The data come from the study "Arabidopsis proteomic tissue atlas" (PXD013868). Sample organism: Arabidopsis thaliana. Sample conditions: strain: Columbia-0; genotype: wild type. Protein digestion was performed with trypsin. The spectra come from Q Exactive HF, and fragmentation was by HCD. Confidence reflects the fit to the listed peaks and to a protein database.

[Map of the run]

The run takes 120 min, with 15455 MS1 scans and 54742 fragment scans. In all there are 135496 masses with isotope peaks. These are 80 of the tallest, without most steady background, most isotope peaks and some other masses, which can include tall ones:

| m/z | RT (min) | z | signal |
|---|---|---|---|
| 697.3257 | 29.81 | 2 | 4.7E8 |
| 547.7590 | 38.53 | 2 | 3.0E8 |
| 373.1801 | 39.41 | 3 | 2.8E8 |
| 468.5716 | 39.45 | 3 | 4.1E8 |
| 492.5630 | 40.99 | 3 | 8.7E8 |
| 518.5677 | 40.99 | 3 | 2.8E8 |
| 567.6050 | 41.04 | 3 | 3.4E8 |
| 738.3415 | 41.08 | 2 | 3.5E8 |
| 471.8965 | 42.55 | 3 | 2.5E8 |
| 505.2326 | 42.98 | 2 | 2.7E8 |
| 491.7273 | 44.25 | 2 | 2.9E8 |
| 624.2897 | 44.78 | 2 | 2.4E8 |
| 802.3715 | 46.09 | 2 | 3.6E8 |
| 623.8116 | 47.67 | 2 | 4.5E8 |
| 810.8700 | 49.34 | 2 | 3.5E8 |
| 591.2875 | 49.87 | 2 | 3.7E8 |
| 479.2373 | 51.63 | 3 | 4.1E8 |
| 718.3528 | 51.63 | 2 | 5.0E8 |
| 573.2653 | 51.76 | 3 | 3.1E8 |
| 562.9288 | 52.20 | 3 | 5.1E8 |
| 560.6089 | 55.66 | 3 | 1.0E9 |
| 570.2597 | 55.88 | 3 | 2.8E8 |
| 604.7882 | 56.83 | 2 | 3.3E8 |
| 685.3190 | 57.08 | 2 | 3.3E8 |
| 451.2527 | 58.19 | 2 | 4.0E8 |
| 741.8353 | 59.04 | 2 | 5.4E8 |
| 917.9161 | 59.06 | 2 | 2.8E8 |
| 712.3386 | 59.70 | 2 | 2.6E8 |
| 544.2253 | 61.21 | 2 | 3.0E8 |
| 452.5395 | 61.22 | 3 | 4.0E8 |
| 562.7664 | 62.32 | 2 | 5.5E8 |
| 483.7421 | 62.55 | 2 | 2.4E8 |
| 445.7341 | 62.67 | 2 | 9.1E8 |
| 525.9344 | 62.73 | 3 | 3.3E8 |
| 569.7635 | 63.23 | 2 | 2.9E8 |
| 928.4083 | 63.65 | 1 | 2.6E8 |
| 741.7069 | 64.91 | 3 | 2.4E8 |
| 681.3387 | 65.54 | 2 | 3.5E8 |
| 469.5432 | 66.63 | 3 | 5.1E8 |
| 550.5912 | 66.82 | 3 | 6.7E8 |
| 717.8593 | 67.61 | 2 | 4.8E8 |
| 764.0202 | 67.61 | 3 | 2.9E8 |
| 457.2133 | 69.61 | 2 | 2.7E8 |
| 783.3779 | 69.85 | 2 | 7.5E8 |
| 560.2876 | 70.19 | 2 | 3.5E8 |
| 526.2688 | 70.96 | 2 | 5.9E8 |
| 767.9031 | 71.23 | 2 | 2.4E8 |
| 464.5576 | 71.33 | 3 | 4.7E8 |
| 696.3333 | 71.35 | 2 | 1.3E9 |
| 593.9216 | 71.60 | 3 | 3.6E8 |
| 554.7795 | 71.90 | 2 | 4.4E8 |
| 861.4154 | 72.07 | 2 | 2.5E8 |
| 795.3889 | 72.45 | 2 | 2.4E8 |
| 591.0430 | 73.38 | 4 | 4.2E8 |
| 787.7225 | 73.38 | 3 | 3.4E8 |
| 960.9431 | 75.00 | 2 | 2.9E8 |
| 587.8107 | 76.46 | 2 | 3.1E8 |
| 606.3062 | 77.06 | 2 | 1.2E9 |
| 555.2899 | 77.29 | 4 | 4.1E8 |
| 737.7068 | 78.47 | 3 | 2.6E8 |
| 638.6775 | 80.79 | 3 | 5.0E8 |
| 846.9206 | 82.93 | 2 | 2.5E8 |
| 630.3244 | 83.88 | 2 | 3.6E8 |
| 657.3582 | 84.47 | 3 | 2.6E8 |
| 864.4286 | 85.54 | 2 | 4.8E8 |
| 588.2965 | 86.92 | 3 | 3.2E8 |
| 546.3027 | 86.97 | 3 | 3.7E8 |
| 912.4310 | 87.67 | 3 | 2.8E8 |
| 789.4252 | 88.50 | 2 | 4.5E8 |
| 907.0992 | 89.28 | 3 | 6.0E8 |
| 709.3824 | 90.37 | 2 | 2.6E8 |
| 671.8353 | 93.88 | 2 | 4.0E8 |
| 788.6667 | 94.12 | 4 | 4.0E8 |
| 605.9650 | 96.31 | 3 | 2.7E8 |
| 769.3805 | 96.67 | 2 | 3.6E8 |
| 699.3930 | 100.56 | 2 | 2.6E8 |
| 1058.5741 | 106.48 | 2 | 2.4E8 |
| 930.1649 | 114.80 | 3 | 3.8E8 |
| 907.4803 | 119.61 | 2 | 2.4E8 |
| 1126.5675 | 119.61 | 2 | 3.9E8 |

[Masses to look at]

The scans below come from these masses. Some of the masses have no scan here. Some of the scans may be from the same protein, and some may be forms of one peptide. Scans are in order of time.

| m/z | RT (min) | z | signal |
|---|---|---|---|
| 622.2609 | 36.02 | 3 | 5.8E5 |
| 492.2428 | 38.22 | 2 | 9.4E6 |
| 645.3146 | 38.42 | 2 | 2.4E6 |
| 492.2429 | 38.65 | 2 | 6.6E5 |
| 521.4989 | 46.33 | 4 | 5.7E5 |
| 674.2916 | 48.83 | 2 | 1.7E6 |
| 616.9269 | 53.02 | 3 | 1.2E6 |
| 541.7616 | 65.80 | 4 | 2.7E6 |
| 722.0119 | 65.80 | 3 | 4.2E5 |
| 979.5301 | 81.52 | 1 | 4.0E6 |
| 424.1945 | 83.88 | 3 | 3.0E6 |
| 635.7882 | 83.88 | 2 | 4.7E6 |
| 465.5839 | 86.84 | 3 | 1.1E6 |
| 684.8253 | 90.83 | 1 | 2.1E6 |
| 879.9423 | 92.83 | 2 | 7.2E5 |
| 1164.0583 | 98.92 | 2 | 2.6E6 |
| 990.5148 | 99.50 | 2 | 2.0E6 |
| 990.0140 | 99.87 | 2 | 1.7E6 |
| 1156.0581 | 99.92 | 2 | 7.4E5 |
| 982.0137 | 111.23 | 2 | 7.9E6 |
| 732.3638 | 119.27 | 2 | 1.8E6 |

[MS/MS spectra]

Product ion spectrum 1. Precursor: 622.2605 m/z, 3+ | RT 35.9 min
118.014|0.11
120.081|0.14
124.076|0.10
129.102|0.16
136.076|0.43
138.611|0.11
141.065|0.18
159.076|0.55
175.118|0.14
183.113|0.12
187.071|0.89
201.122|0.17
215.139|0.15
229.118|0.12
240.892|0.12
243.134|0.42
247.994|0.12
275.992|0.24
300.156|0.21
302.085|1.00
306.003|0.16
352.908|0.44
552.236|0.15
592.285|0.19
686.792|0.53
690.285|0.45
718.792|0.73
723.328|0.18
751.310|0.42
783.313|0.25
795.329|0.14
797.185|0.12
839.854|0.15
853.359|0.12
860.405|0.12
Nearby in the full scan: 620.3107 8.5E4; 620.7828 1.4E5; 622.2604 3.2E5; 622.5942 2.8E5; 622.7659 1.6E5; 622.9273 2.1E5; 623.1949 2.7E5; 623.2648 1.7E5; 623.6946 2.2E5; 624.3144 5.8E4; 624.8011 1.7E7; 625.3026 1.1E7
Ion assignments:
m/z 175.118: y1
m/z 592.285: y5
m/z 723.328: y6
m/z 552.236: y10++
m/z 690.285: y12++
m/z 718.792: y13++
m/z 783.313: y14++
m/z 839.854: y15++
m/z 187.071: b2
m/z 300.156: b3
m/z 686.792: y13-CH4SO++
m/z 751.310: y14-CH4SO++
m/z 159.076: a2
m/z 215.139: int. EL-CO
m/z 243.134: int. EL
Shortlist:
#1 GELEGEM[Oxidation]GDAHMAM[Oxidation]QAR (confidence 95%)
Protein: DNA repair protein recA homolog 3, mitochondrial (At2g19490, Q9ZUP2)

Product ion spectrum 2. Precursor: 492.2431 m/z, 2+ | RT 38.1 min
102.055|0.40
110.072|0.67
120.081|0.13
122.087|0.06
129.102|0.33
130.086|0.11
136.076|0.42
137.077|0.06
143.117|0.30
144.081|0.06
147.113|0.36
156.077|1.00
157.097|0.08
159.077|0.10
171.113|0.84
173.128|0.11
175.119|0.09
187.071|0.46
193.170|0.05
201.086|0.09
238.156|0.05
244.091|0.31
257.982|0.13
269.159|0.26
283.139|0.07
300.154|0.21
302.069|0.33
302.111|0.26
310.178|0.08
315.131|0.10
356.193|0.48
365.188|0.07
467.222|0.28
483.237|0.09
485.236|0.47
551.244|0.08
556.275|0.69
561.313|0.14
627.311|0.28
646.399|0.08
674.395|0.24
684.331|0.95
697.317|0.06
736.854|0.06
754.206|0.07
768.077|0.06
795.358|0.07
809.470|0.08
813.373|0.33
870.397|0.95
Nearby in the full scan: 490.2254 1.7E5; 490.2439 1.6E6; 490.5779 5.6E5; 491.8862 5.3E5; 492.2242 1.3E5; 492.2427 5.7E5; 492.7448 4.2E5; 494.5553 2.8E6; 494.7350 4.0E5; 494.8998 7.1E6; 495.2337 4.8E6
Ion assignments:
m/z 156.077: y1
m/z 269.159: y2
m/z 356.193: y3
m/z 485.236: y4
m/z 556.275: y5
m/z 627.311: y6
m/z 684.331: y7
m/z 813.373: y8
m/z 870.397: y9
m/z 171.113: b2
m/z 300.154: b3
m/z 467.222: y4-H2O
m/z 795.358: y8-H2O
m/z 697.317: b8-H2O
m/z 143.117: a2
m/z 483.237: precursor-H2O++
m/z 159.077: int. GE-CO
m/z 187.071: int. GE
m/z 201.086: int. AE
m/z 244.091: int. GEG
m/z 315.131: int. GEGA
m/z 102.055: imm. E
m/z 110.072: imm. H
Shortlist:
#1 LGEGAAESLH (confidence 99%)
Protein: Fructose-bisphosphate aldolase 6, cytosolic (FBA6, Q9SJQ9)

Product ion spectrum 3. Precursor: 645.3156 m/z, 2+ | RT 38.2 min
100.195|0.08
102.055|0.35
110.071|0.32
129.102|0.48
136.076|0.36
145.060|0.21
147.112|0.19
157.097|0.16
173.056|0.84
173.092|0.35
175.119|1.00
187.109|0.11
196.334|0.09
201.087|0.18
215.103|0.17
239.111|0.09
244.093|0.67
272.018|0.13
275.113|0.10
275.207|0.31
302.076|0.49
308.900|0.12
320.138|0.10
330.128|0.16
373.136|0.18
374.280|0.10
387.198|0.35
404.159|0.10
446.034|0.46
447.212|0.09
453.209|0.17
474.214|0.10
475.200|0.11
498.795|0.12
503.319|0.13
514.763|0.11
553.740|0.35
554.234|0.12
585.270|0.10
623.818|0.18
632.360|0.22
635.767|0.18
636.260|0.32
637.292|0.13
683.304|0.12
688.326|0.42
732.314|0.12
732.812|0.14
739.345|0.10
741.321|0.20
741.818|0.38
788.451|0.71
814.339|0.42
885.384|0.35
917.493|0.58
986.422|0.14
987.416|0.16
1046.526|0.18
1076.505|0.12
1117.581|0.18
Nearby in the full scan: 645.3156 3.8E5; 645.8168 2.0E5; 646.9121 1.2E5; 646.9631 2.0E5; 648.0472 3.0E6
Ion assignments:
m/z 147.112: y1
m/z 275.207: y2
m/z 374.280: y3
m/z 503.319: y4
m/z 632.360: y5
m/z 788.451: y7
m/z 917.493: y8
m/z 1046.526: y9
m/z 1117.581: y10
m/z 173.056: b1
m/z 244.093: b2
m/z 373.136: b3
m/z 129.102: y1-H2O
m/z 514.763: y9-H2O++
m/z 145.060: a1
m/z 330.128: int. AEE
m/z 102.055: imm. E
Shortlist:
#1 [Carbamyl]-EAEEGVEEVKK (confidence 90%)
Protein: COP9 signalosome complex subunit 7 (CSN7, Q94JU3)

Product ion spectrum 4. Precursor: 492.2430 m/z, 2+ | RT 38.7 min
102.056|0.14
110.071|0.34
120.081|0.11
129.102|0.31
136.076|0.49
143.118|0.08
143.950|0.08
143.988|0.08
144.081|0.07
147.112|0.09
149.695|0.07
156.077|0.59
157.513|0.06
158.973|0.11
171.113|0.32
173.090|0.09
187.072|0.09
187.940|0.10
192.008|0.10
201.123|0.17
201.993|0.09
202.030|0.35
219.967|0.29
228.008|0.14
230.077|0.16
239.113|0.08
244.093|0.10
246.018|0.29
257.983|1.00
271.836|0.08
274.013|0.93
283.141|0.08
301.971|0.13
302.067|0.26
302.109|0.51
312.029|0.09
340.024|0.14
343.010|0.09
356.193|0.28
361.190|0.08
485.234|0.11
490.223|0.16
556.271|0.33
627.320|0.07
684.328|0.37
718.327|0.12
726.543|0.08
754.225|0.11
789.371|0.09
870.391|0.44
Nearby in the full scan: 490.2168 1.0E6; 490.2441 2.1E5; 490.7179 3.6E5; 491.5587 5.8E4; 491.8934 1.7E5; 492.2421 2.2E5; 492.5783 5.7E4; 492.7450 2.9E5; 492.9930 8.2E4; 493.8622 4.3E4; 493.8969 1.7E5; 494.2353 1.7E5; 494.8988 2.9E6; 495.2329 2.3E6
The same precursor as scan 2. Recurring here: scan 2's b2, y1, y3, y4, y5, y7 and y9.
Ion assignments:
m/z 156.077: y1
m/z 356.193: y3
m/z 485.234: y4
m/z 556.271: y5
m/z 684.328: y7
m/z 870.391: y9
m/z 171.113: b2
m/z 143.118: a2
m/z 244.093: int. GEG
m/z 102.056: imm. E
m/z 110.071: imm. H
Shortlist:
#1 LGEGAAESLH (confidence 99%)
Protein: Fructose-bisphosphate aldolase 6, cytosolic (FBA6, Q9SJQ9)

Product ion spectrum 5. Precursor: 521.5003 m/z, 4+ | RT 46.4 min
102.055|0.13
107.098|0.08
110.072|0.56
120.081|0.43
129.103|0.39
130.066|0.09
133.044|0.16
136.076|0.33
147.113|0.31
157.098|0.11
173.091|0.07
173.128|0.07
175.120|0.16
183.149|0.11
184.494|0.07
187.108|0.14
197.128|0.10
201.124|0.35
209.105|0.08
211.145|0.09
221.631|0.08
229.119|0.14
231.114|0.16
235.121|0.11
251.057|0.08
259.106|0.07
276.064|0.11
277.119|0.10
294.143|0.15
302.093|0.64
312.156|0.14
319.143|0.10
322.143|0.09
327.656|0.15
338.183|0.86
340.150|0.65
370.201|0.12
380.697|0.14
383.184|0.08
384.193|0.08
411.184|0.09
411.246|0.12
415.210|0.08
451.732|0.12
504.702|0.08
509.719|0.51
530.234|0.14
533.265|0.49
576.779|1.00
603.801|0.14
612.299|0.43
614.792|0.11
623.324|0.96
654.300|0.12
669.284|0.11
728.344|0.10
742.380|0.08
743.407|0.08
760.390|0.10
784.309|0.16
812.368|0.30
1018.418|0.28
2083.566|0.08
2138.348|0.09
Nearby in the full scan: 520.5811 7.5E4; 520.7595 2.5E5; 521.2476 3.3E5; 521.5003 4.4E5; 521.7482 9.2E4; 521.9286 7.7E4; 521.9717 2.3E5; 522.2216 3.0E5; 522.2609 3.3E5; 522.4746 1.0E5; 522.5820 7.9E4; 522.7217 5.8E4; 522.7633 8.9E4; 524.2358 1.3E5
Ion assignments:
m/z 175.120: y1
m/z 338.183: y2
m/z 669.284: y5
m/z 784.309: y6
m/z 1018.418: y8
m/z 509.719: y8++
m/z 340.150: y8+++
m/z 614.792: y10++
m/z 654.300: b5
m/z 327.656: b5++
m/z 384.193: b6++
m/z 319.143: b5-NH3++
m/z 411.184: int. LHC[Carbamidomethyl]
m/z 102.055: imm. E
m/z 110.072: imm. H
m/z 133.044: imm. C(cam)
m/z 136.076: imm. Y
Shortlist:
#1 KLHC[Carbamidomethyl]DISPLPHDSEDYR picked at isotope +1 (confidence 99%)
Protein: Poly [ADP-ribose] polymerase 1 (PARP1, Q9ZP54)

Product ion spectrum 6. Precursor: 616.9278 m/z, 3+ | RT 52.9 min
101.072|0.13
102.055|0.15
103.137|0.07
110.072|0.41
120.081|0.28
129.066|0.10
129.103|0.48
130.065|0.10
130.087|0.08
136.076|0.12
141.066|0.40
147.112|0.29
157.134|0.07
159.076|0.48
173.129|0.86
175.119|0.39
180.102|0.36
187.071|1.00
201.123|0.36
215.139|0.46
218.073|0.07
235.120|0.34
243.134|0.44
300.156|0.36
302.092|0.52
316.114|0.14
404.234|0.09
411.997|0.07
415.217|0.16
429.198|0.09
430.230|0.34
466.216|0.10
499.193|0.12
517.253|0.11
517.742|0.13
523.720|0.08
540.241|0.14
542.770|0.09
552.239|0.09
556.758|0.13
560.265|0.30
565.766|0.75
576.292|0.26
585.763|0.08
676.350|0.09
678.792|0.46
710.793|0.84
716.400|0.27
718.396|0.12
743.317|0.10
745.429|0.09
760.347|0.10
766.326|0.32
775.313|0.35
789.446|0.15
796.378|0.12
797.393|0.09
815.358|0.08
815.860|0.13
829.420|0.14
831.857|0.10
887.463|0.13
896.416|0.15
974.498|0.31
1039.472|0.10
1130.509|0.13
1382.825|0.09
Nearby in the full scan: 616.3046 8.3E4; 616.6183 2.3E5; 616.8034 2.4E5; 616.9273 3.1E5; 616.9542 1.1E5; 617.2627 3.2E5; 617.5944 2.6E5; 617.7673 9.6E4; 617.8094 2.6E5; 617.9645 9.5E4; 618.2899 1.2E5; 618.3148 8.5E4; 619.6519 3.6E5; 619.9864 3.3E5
Relative to scan 1, this peptide measures about 16.00 Da lighter. The peaks in common include scan 1's b2, b3, y1 and y10++. Shifted by that mass, divided by the ion's charge: that scan's y5 to 576.292, y13++ to 710.793, y14++ to 775.313, y15++ to 831.857.
Ion assignments:
m/z 175.119: y1
m/z 576.292: y5
m/z 466.216: y8++
m/z 552.239: y10++
m/z 710.793: y13++
m/z 775.313: y14++
m/z 831.857: y15++
m/z 187.071: b2
m/z 300.156: b3
m/z 429.198: b4
m/z 1039.472: y10-CH4SO
m/z 678.792: y13-CH4SO++
m/z 743.317: y14-CH4SO++
m/z 159.076: a2
m/z 316.114: int. EGE
m/z 101.072: imm. Q
m/z 102.055: imm. E
m/z 110.072: imm. H
Shortlist:
#1 GELEGEMGDAHM[Oxidation]AMQAR (confidence 95%)
Protein: DNA repair protein recA homolog 3, mitochondrial (At2g19490, Q9ZUP2)

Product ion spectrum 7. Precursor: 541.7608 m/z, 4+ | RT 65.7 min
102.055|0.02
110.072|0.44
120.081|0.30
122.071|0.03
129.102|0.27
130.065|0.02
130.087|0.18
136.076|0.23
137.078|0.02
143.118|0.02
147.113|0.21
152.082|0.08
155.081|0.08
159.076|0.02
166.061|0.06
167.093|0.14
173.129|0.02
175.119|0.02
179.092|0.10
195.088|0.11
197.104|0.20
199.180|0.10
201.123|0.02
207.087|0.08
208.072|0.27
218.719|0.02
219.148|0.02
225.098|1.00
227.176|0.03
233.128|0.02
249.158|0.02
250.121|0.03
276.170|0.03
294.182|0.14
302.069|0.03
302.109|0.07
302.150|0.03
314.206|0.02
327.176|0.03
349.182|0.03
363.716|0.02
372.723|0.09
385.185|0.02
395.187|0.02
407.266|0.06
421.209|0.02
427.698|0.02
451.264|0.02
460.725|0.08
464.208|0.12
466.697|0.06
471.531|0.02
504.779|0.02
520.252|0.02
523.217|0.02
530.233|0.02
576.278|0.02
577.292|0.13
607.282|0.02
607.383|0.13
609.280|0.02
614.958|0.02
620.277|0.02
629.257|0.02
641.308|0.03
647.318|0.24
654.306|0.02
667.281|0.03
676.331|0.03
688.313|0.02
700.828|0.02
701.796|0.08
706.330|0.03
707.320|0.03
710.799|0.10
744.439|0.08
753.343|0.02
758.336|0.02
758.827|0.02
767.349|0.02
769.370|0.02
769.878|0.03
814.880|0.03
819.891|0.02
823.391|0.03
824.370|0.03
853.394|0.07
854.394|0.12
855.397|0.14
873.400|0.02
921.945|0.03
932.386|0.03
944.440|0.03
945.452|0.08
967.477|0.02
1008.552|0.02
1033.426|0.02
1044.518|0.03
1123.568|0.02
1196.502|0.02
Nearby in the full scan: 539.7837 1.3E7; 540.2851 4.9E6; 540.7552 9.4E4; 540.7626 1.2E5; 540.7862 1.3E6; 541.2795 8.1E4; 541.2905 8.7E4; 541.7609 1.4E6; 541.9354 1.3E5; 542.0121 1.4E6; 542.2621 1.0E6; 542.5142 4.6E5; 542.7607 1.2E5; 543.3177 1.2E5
Ion assignments:
m/z 147.113: y1
m/z 294.182: y2
m/z 407.266: y3
m/z 607.383: y5
m/z 744.439: y6
m/z 372.723: y6++
m/z 1008.552: y8
m/z 504.779: y8++
m/z 1123.568: y9
m/z 769.370: y12++
m/z 819.891: y13++
m/z 921.945: y15++
m/z 614.958: y15+++
m/z 647.318: y16+++
m/z 225.098: b2
m/z 710.799: b12++
m/z 129.102: y1-H2O
m/z 130.087: y1-NH3
m/z 276.170: y2-H2O
m/z 363.716: y6-H2O++
m/z 207.087: b2-H2O
m/z 609.280: b6-H2O
m/z 701.796: b12-H2O++
m/z 197.104: a2
m/z 155.081: int. PG
m/z 173.129: int. SI-CO
m/z 199.180: int. IL-CO
m/z 201.123: int. SI
m/z 227.176: int. IL
m/z 302.150: int. PGF
m/z 314.206: int. SIL
m/z 451.264: int. HSIL
m/z 110.072: imm. H
m/z 120.081: imm. F
m/z 136.076: imm. Y
m/z 137.078: imm. Y isotope
m/z 769.878: y12++ isotope
Shortlist:
#1 SHPGFTHNYDTYHSILFK (confidence 99%)
Protein: Pentatricopeptide repeat-containing protein At5g16420, mitochondrial (At5g16420, Q9FFE3)

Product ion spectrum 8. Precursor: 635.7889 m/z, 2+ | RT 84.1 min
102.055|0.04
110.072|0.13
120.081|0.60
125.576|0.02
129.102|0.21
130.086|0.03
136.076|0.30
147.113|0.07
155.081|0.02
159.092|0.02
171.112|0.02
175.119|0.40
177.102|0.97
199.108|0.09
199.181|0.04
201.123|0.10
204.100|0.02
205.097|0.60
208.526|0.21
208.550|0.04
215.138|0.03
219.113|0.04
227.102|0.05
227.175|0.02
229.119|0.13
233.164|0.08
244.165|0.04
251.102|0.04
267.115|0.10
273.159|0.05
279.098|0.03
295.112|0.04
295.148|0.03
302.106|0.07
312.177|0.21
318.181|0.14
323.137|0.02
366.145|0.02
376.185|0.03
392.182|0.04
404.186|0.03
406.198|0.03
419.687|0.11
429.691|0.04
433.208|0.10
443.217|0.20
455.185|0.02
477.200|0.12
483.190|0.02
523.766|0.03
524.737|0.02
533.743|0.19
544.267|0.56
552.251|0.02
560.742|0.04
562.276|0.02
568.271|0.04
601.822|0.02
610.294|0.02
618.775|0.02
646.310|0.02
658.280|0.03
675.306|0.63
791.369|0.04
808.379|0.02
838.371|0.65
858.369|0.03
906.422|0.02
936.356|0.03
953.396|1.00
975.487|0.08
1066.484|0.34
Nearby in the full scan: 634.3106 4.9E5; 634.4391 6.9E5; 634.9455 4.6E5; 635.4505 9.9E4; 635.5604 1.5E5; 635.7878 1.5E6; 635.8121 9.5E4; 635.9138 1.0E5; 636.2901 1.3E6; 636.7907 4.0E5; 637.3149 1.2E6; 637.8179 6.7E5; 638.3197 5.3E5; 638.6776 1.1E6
Ion assignments:
m/z 175.119: y1
m/z 312.177: y2
m/z 443.217: y3
m/z 544.267: y4
m/z 675.306: y5
m/z 838.371: y6
m/z 419.687: y6++
m/z 953.396: y7
m/z 477.200: y7++
m/z 1066.484: y8
m/z 533.743: y8++
m/z 205.097: b2
m/z 318.181: b3
m/z 433.208: b4
m/z 295.148: y2-NH3
m/z 658.280: y5-NH3
m/z 524.737: y8-H2O++
m/z 177.102: a2
m/z 201.123: int. LD-CO
m/z 229.119: int. LD
m/z 251.102: int. DY-CO
m/z 267.115: int. YM-CO
m/z 279.098: int. DY
m/z 295.112: int. YM
m/z 376.185: int. FLD
m/z 392.182: int. LDY
m/z 110.072: imm. H
m/z 120.081: imm. F
m/z 136.076: imm. Y
Shortlist:
#1 GFLDYMTMHR (confidence 99%)
Protein: Probable transcription factor At3g04930 (At3g04930, Q9CAV7)

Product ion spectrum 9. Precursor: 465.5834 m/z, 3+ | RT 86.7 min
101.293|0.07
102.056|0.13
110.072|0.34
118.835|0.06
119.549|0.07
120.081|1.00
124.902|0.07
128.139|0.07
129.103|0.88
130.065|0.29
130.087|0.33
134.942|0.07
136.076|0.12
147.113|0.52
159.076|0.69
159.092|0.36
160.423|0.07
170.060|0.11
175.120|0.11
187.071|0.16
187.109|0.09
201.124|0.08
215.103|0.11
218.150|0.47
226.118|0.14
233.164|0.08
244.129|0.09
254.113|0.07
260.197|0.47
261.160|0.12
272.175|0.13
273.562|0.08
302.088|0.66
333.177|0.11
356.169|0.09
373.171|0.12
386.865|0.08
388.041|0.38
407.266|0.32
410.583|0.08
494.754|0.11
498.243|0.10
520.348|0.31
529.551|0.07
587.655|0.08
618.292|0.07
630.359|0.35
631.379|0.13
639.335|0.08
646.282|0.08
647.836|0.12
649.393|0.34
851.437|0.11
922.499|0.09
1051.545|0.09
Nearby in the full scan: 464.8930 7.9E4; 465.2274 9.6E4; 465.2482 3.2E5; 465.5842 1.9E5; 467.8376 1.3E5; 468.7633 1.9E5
Ion assignments:
m/z 147.113: y1
m/z 260.197: y2
m/z 407.266: y3
m/z 520.348: y4
m/z 649.393: y5
m/z 922.499: y7
m/z 1051.545: y8
m/z 647.836: y10++
m/z 215.103: b2
m/z 129.103: y1-H2O
m/z 130.087: y1-NH3
m/z 631.379: y5-H2O
m/z 187.109: a2
m/z 373.171: int. DKE
m/z 102.056: imm. E
m/z 120.081: imm. F
m/z 159.092: imm. W
Shortlist:
#1 VDKESWELFLK picked at isotope +1 (confidence 99%)
Protein: Pentatricopeptide repeat-containing protein At5g16420, mitochondrial (At5g16420, Q9FFE3)

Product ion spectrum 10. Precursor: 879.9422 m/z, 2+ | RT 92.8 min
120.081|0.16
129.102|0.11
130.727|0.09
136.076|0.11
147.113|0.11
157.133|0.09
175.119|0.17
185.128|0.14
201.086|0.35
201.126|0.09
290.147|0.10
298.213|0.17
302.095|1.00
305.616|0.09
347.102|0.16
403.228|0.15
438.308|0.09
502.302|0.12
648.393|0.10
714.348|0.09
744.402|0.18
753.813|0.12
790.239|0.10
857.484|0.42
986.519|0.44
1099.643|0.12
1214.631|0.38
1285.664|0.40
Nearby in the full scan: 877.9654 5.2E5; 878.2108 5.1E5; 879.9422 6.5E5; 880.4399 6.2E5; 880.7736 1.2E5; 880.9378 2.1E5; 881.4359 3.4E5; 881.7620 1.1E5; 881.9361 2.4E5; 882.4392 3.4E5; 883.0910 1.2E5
Ion assignments:
m/z 175.119: y1
m/z 290.147: y2
m/z 403.228: y3
m/z 502.302: y4
m/z 744.402: y6
m/z 857.484: y7
m/z 986.519: y8
m/z 1214.631: y10
m/z 1285.664: y11
m/z 201.086: b2
m/z 714.348: y12-H2O++
m/z 347.102: int. C[Carbamidomethyl]AD
Shortlist:
#1 AELC[Carbamidomethyl]ADLELNQVIDR (confidence 99%)
Protein: ABC transporter E family member 2 (ABCE2, Q8LPJ4)

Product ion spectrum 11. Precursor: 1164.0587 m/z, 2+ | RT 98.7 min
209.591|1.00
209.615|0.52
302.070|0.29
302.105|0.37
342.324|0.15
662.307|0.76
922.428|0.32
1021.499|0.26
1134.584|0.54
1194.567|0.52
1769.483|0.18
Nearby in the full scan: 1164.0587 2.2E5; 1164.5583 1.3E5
Ion assignments:
m/z 662.307: y7
m/z 922.428: y9
m/z 1021.499: y10
m/z 1134.584: y11
Shortlist:
#1 VSEGEFTDSQIIVM[Oxidation]LGENGTGK (confidence 60%)
#2 none of these (confidence 40%)
Protein: ABC transporter E family member 2 (ABCE2, Q8LPJ4), if the peptide is right

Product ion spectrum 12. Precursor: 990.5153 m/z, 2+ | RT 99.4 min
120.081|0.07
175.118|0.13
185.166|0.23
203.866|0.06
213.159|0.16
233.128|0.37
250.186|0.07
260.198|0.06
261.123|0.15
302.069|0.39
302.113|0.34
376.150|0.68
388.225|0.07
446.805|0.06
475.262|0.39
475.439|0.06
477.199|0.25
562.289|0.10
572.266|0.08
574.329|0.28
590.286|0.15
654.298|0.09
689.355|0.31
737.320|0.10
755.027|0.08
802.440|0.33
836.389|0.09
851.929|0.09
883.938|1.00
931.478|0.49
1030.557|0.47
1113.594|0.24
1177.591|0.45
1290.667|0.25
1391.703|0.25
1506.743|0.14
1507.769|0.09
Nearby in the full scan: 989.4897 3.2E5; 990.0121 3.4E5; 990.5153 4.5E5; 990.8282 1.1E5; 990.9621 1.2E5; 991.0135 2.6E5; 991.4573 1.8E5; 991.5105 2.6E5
Ion assignments:
m/z 175.118: y1
m/z 388.225: y3
m/z 475.262: y4
m/z 574.329: y5
m/z 931.478: y8
m/z 1030.557: y9
m/z 1391.703: y12
m/z 1506.743: y13
m/z 883.938: y15++
m/z 213.159: b2
m/z 689.355: b6
m/z 802.440: b7
m/z 1177.591: b10
m/z 1290.667: b11
m/z 1113.594: y10-CH4SO
m/z 851.929: y15-CH4SO++
m/z 185.166: a2
m/z 233.128: int. PY-CO
m/z 261.123: int. PY
m/z 376.150: int. PYD
m/z 477.199: int. PYDT
m/z 590.286: int. PYDTL
m/z 737.320: int. PYDTLM[Oxidation]
Shortlist:
#1 VLPYDTLM[Oxidation]VELDVSNVR picked at isotope +1 (confidence 99%)
Protein: COP9 signalosome complex subunit 7 (CSN7, Q94JU3)

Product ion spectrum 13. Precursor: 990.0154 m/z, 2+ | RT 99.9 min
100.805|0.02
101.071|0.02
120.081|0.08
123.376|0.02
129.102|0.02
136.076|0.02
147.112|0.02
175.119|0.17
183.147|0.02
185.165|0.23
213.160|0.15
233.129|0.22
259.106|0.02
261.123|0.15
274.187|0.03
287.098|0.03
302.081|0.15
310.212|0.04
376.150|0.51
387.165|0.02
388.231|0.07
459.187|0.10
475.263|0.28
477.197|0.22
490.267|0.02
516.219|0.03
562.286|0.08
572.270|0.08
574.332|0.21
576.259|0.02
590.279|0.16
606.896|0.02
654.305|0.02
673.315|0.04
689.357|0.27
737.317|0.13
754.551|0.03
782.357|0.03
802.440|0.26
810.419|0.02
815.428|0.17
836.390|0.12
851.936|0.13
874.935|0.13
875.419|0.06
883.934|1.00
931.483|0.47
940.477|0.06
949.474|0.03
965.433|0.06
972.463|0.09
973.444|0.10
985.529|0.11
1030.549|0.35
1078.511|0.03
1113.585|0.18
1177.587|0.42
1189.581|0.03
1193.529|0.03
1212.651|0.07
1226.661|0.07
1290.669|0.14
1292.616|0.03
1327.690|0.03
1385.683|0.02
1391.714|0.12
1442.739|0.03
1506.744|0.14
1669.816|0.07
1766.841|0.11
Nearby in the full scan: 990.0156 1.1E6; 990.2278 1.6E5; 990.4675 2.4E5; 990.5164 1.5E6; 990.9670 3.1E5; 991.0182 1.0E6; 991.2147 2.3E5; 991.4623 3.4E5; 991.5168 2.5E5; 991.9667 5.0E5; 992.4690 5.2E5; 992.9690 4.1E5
Ion assignments:
m/z 175.119: y1
m/z 274.187: y2
m/z 388.231: y3
m/z 475.263: y4
m/z 574.332: y5
m/z 931.483: y8
m/z 1030.549: y9
m/z 1391.714: y12
m/z 1506.744: y13
m/z 1669.816: y14
m/z 1766.841: y15
m/z 883.934: y15++
m/z 940.477: y16++
m/z 213.160: b2
m/z 310.212: b3
m/z 689.357: b6
m/z 802.440: b7
m/z 949.474: b8
m/z 1177.587: b10
m/z 1290.669: b11
m/z 1113.585: y10-CH4SO
m/z 851.936: y15-CH4SO++
m/z 874.935: y15-H2O++
m/z 875.419: y15-NH3++
m/z 1226.661: b11-CH4SO
m/z 185.165: a2
m/z 233.129: int. PY-CO
m/z 261.123: int. PY
m/z 376.150: int. PYD
m/z 477.197: int. PYDT
m/z 590.279: int. PYDTL
m/z 737.317: int. PYDTLM[Oxidation]
m/z 136.076: imm. Y
Shortlist:
#1 VLPYDTLM[Oxidation]VELDVSNVR (confidence 99%)
Protein: COP9 signalosome complex subunit 7 (CSN7, Q94JU3)

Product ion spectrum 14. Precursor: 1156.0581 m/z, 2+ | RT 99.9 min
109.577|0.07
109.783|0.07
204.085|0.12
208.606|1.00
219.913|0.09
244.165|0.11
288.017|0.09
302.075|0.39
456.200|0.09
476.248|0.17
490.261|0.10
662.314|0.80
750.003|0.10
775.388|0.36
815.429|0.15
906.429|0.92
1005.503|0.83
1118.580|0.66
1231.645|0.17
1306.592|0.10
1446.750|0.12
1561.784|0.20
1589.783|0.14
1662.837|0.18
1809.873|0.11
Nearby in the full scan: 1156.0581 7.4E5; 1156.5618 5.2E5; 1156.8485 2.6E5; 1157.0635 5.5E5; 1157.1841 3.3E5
Ion assignments:
m/z 476.248: y5
m/z 662.314: y7
m/z 775.388: y8
m/z 906.429: y9
m/z 1005.503: y10
m/z 1118.580: y11
m/z 1231.645: y12
m/z 1446.750: y14
m/z 1561.784: y15
m/z 1662.837: y16
m/z 1809.873: y17
m/z 1306.592: b12
Shortlist:
#1 VSEGEFTDSQIIVMLGENGTGK (confidence 90%)
Protein: ABC transporter E family member 2 (ABCE2, Q8LPJ4)

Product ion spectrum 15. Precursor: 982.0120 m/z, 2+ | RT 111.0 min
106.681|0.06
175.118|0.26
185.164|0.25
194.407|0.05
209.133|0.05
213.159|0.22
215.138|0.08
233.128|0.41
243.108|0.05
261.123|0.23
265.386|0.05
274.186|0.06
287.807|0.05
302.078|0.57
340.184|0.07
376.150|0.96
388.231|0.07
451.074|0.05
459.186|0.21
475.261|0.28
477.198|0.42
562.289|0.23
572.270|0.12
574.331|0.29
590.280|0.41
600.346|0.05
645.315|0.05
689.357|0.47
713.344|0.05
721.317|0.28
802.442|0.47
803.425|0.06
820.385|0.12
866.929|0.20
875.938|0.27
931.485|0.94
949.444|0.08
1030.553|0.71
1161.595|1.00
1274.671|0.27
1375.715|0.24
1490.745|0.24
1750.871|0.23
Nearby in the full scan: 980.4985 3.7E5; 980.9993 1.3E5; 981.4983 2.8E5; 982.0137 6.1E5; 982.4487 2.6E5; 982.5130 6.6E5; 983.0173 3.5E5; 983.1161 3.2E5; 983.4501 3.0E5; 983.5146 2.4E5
Relative to scan 13, this peptide measures about 16.01 Da lighter. Shared peaks include scan 13's b7, y1, y2, y3, y4, y5, y8 and y9. Moved by the same mass: that scan's b10 to 1161.595, b11 to 1274.671, y12 to 1375.715, y13 to 1490.745, y15 to 1750.871.
Ion assignments:
m/z 175.118: y1
m/z 274.186: y2
m/z 388.231: y3
m/z 475.261: y4
m/z 574.331: y5
m/z 931.485: y8
m/z 1030.553: y9
m/z 1375.715: y12
m/z 1490.745: y13
m/z 1750.871: y15
m/z 875.938: y15++
m/z 213.159: b2
m/z 689.357: b6
m/z 802.442: b7
m/z 1161.595: b10
m/z 1274.671: b11
m/z 866.929: y15-H2O++
m/z 185.164: a2
m/z 215.138: int. TL
m/z 233.128: int. PY-CO
m/z 261.123: int. PY
m/z 376.150: int. PYD
m/z 477.198: int. PYDT
m/z 590.280: int. PYDTL
Shortlist:
#1 VLPYDTLMVELDVSNVR (confidence 99%)
Protein: COP9 signalosome complex subunit 7 (CSN7, Q94JU3)

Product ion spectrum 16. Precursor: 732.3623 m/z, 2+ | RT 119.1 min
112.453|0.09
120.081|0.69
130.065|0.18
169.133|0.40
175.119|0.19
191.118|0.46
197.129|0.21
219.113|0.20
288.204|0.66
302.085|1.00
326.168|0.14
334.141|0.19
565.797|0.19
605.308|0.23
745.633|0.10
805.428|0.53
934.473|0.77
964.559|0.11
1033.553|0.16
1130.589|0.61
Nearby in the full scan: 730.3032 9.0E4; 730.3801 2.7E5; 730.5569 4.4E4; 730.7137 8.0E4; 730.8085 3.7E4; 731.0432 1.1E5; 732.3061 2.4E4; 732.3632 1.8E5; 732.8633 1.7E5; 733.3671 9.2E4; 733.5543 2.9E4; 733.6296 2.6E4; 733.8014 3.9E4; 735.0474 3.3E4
Ion assignments:
m/z 175.119: y1
m/z 288.204: y2
m/z 605.308: y5
m/z 805.428: y7
m/z 934.473: y8
m/z 1130.589: y10
m/z 565.797: y10++
m/z 219.113: b2
m/z 334.141: b3
m/z 191.118: a2
m/z 169.133: int. PV-CO
m/z 197.129: int. PV
m/z 120.081: imm. F
Shortlist:
#1 AFDPVESLMADLR (confidence 99%)
Protein: Pentatricopeptide repeat-containing protein At5g16420, mitochondrial (At5g16420, Q9FFE3)

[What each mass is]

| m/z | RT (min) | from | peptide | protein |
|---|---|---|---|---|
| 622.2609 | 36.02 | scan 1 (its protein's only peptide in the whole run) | GELEGEM[Oxidation]GDAHMAM[Oxidation]QAR | At2g19490 (rests on one peptide) |
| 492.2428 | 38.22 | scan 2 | LGEGAAESLH | FBA6 |
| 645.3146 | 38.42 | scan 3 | [Carbamyl]-EAEEGVEEVKK | CSN7 |
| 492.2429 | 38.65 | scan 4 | LGEGAAESLH | FBA6 |
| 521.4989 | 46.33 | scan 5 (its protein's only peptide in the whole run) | KLHC[Carbamidomethyl]DISPLPHDSEDYR picked at isotope +1 | PARP1 (rests on one peptide) |
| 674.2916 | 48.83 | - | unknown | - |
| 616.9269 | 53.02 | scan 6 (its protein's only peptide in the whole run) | GELEGEMGDAHM[Oxidation]AMQAR | At2g19490 (rests on one peptide) |
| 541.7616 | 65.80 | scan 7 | SHPGFTHNYDTYHSILFK | At5g16420 |
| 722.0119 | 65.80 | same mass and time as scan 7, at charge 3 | SHPGFTHNYDTYHSILFK | At5g16420 |
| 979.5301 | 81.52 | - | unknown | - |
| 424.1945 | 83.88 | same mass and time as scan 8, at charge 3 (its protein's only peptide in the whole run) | GFLDYMTMHR | At3g04930 (rests on one peptide) |
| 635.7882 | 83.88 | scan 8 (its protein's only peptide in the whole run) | GFLDYMTMHR | At3g04930 (rests on one peptide) |
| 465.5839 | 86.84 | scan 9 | VDKESWELFLK picked at isotope +1 | At5g16420 |
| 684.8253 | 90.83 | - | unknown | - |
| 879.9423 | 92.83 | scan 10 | AELC[Carbamidomethyl]ADLELNQVIDR | ABCE2 |
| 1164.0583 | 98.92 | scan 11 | VSEGEFTDSQIIVM[Oxidation]LGENGTGK (uncertain) | ABCE2, if the peptide is right |
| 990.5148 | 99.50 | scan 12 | VLPYDTLM[Oxidation]VELDVSNVR picked at isotope +1 | CSN7 |
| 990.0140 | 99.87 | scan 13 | VLPYDTLM[Oxidation]VELDVSNVR | CSN7 |
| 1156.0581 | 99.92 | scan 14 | VSEGEFTDSQIIVMLGENGTGK | ABCE2 |
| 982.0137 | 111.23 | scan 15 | VLPYDTLMVELDVSNVR | CSN7 |
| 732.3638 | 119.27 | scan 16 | AFDPVESLMADLR | At5g16420 |

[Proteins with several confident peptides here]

- Scans 3, 12, 13 and 15: 2 peptides of COP9 signalosome complex subunit 7 (CSN7, Q94JU3). These scans cover residues 109-125 and 208-218 of its 260 residues.
- Scans 7, 9 and 16: 3 peptides of Pentatricopeptide repeat-containing protein At5g16420, mitochondrial (At5g16420, Q9FFE3). These scans cover residues 75-92, 98-110 and 502-512 of its 535 residues.
- Scans 10 and 14: 2 peptides of ABC transporter E family member 2 (ABCE2, Q8LPJ4). These scans cover residues 198-212 and 366-387 of its 605 residues. Scan 11 may belong here too.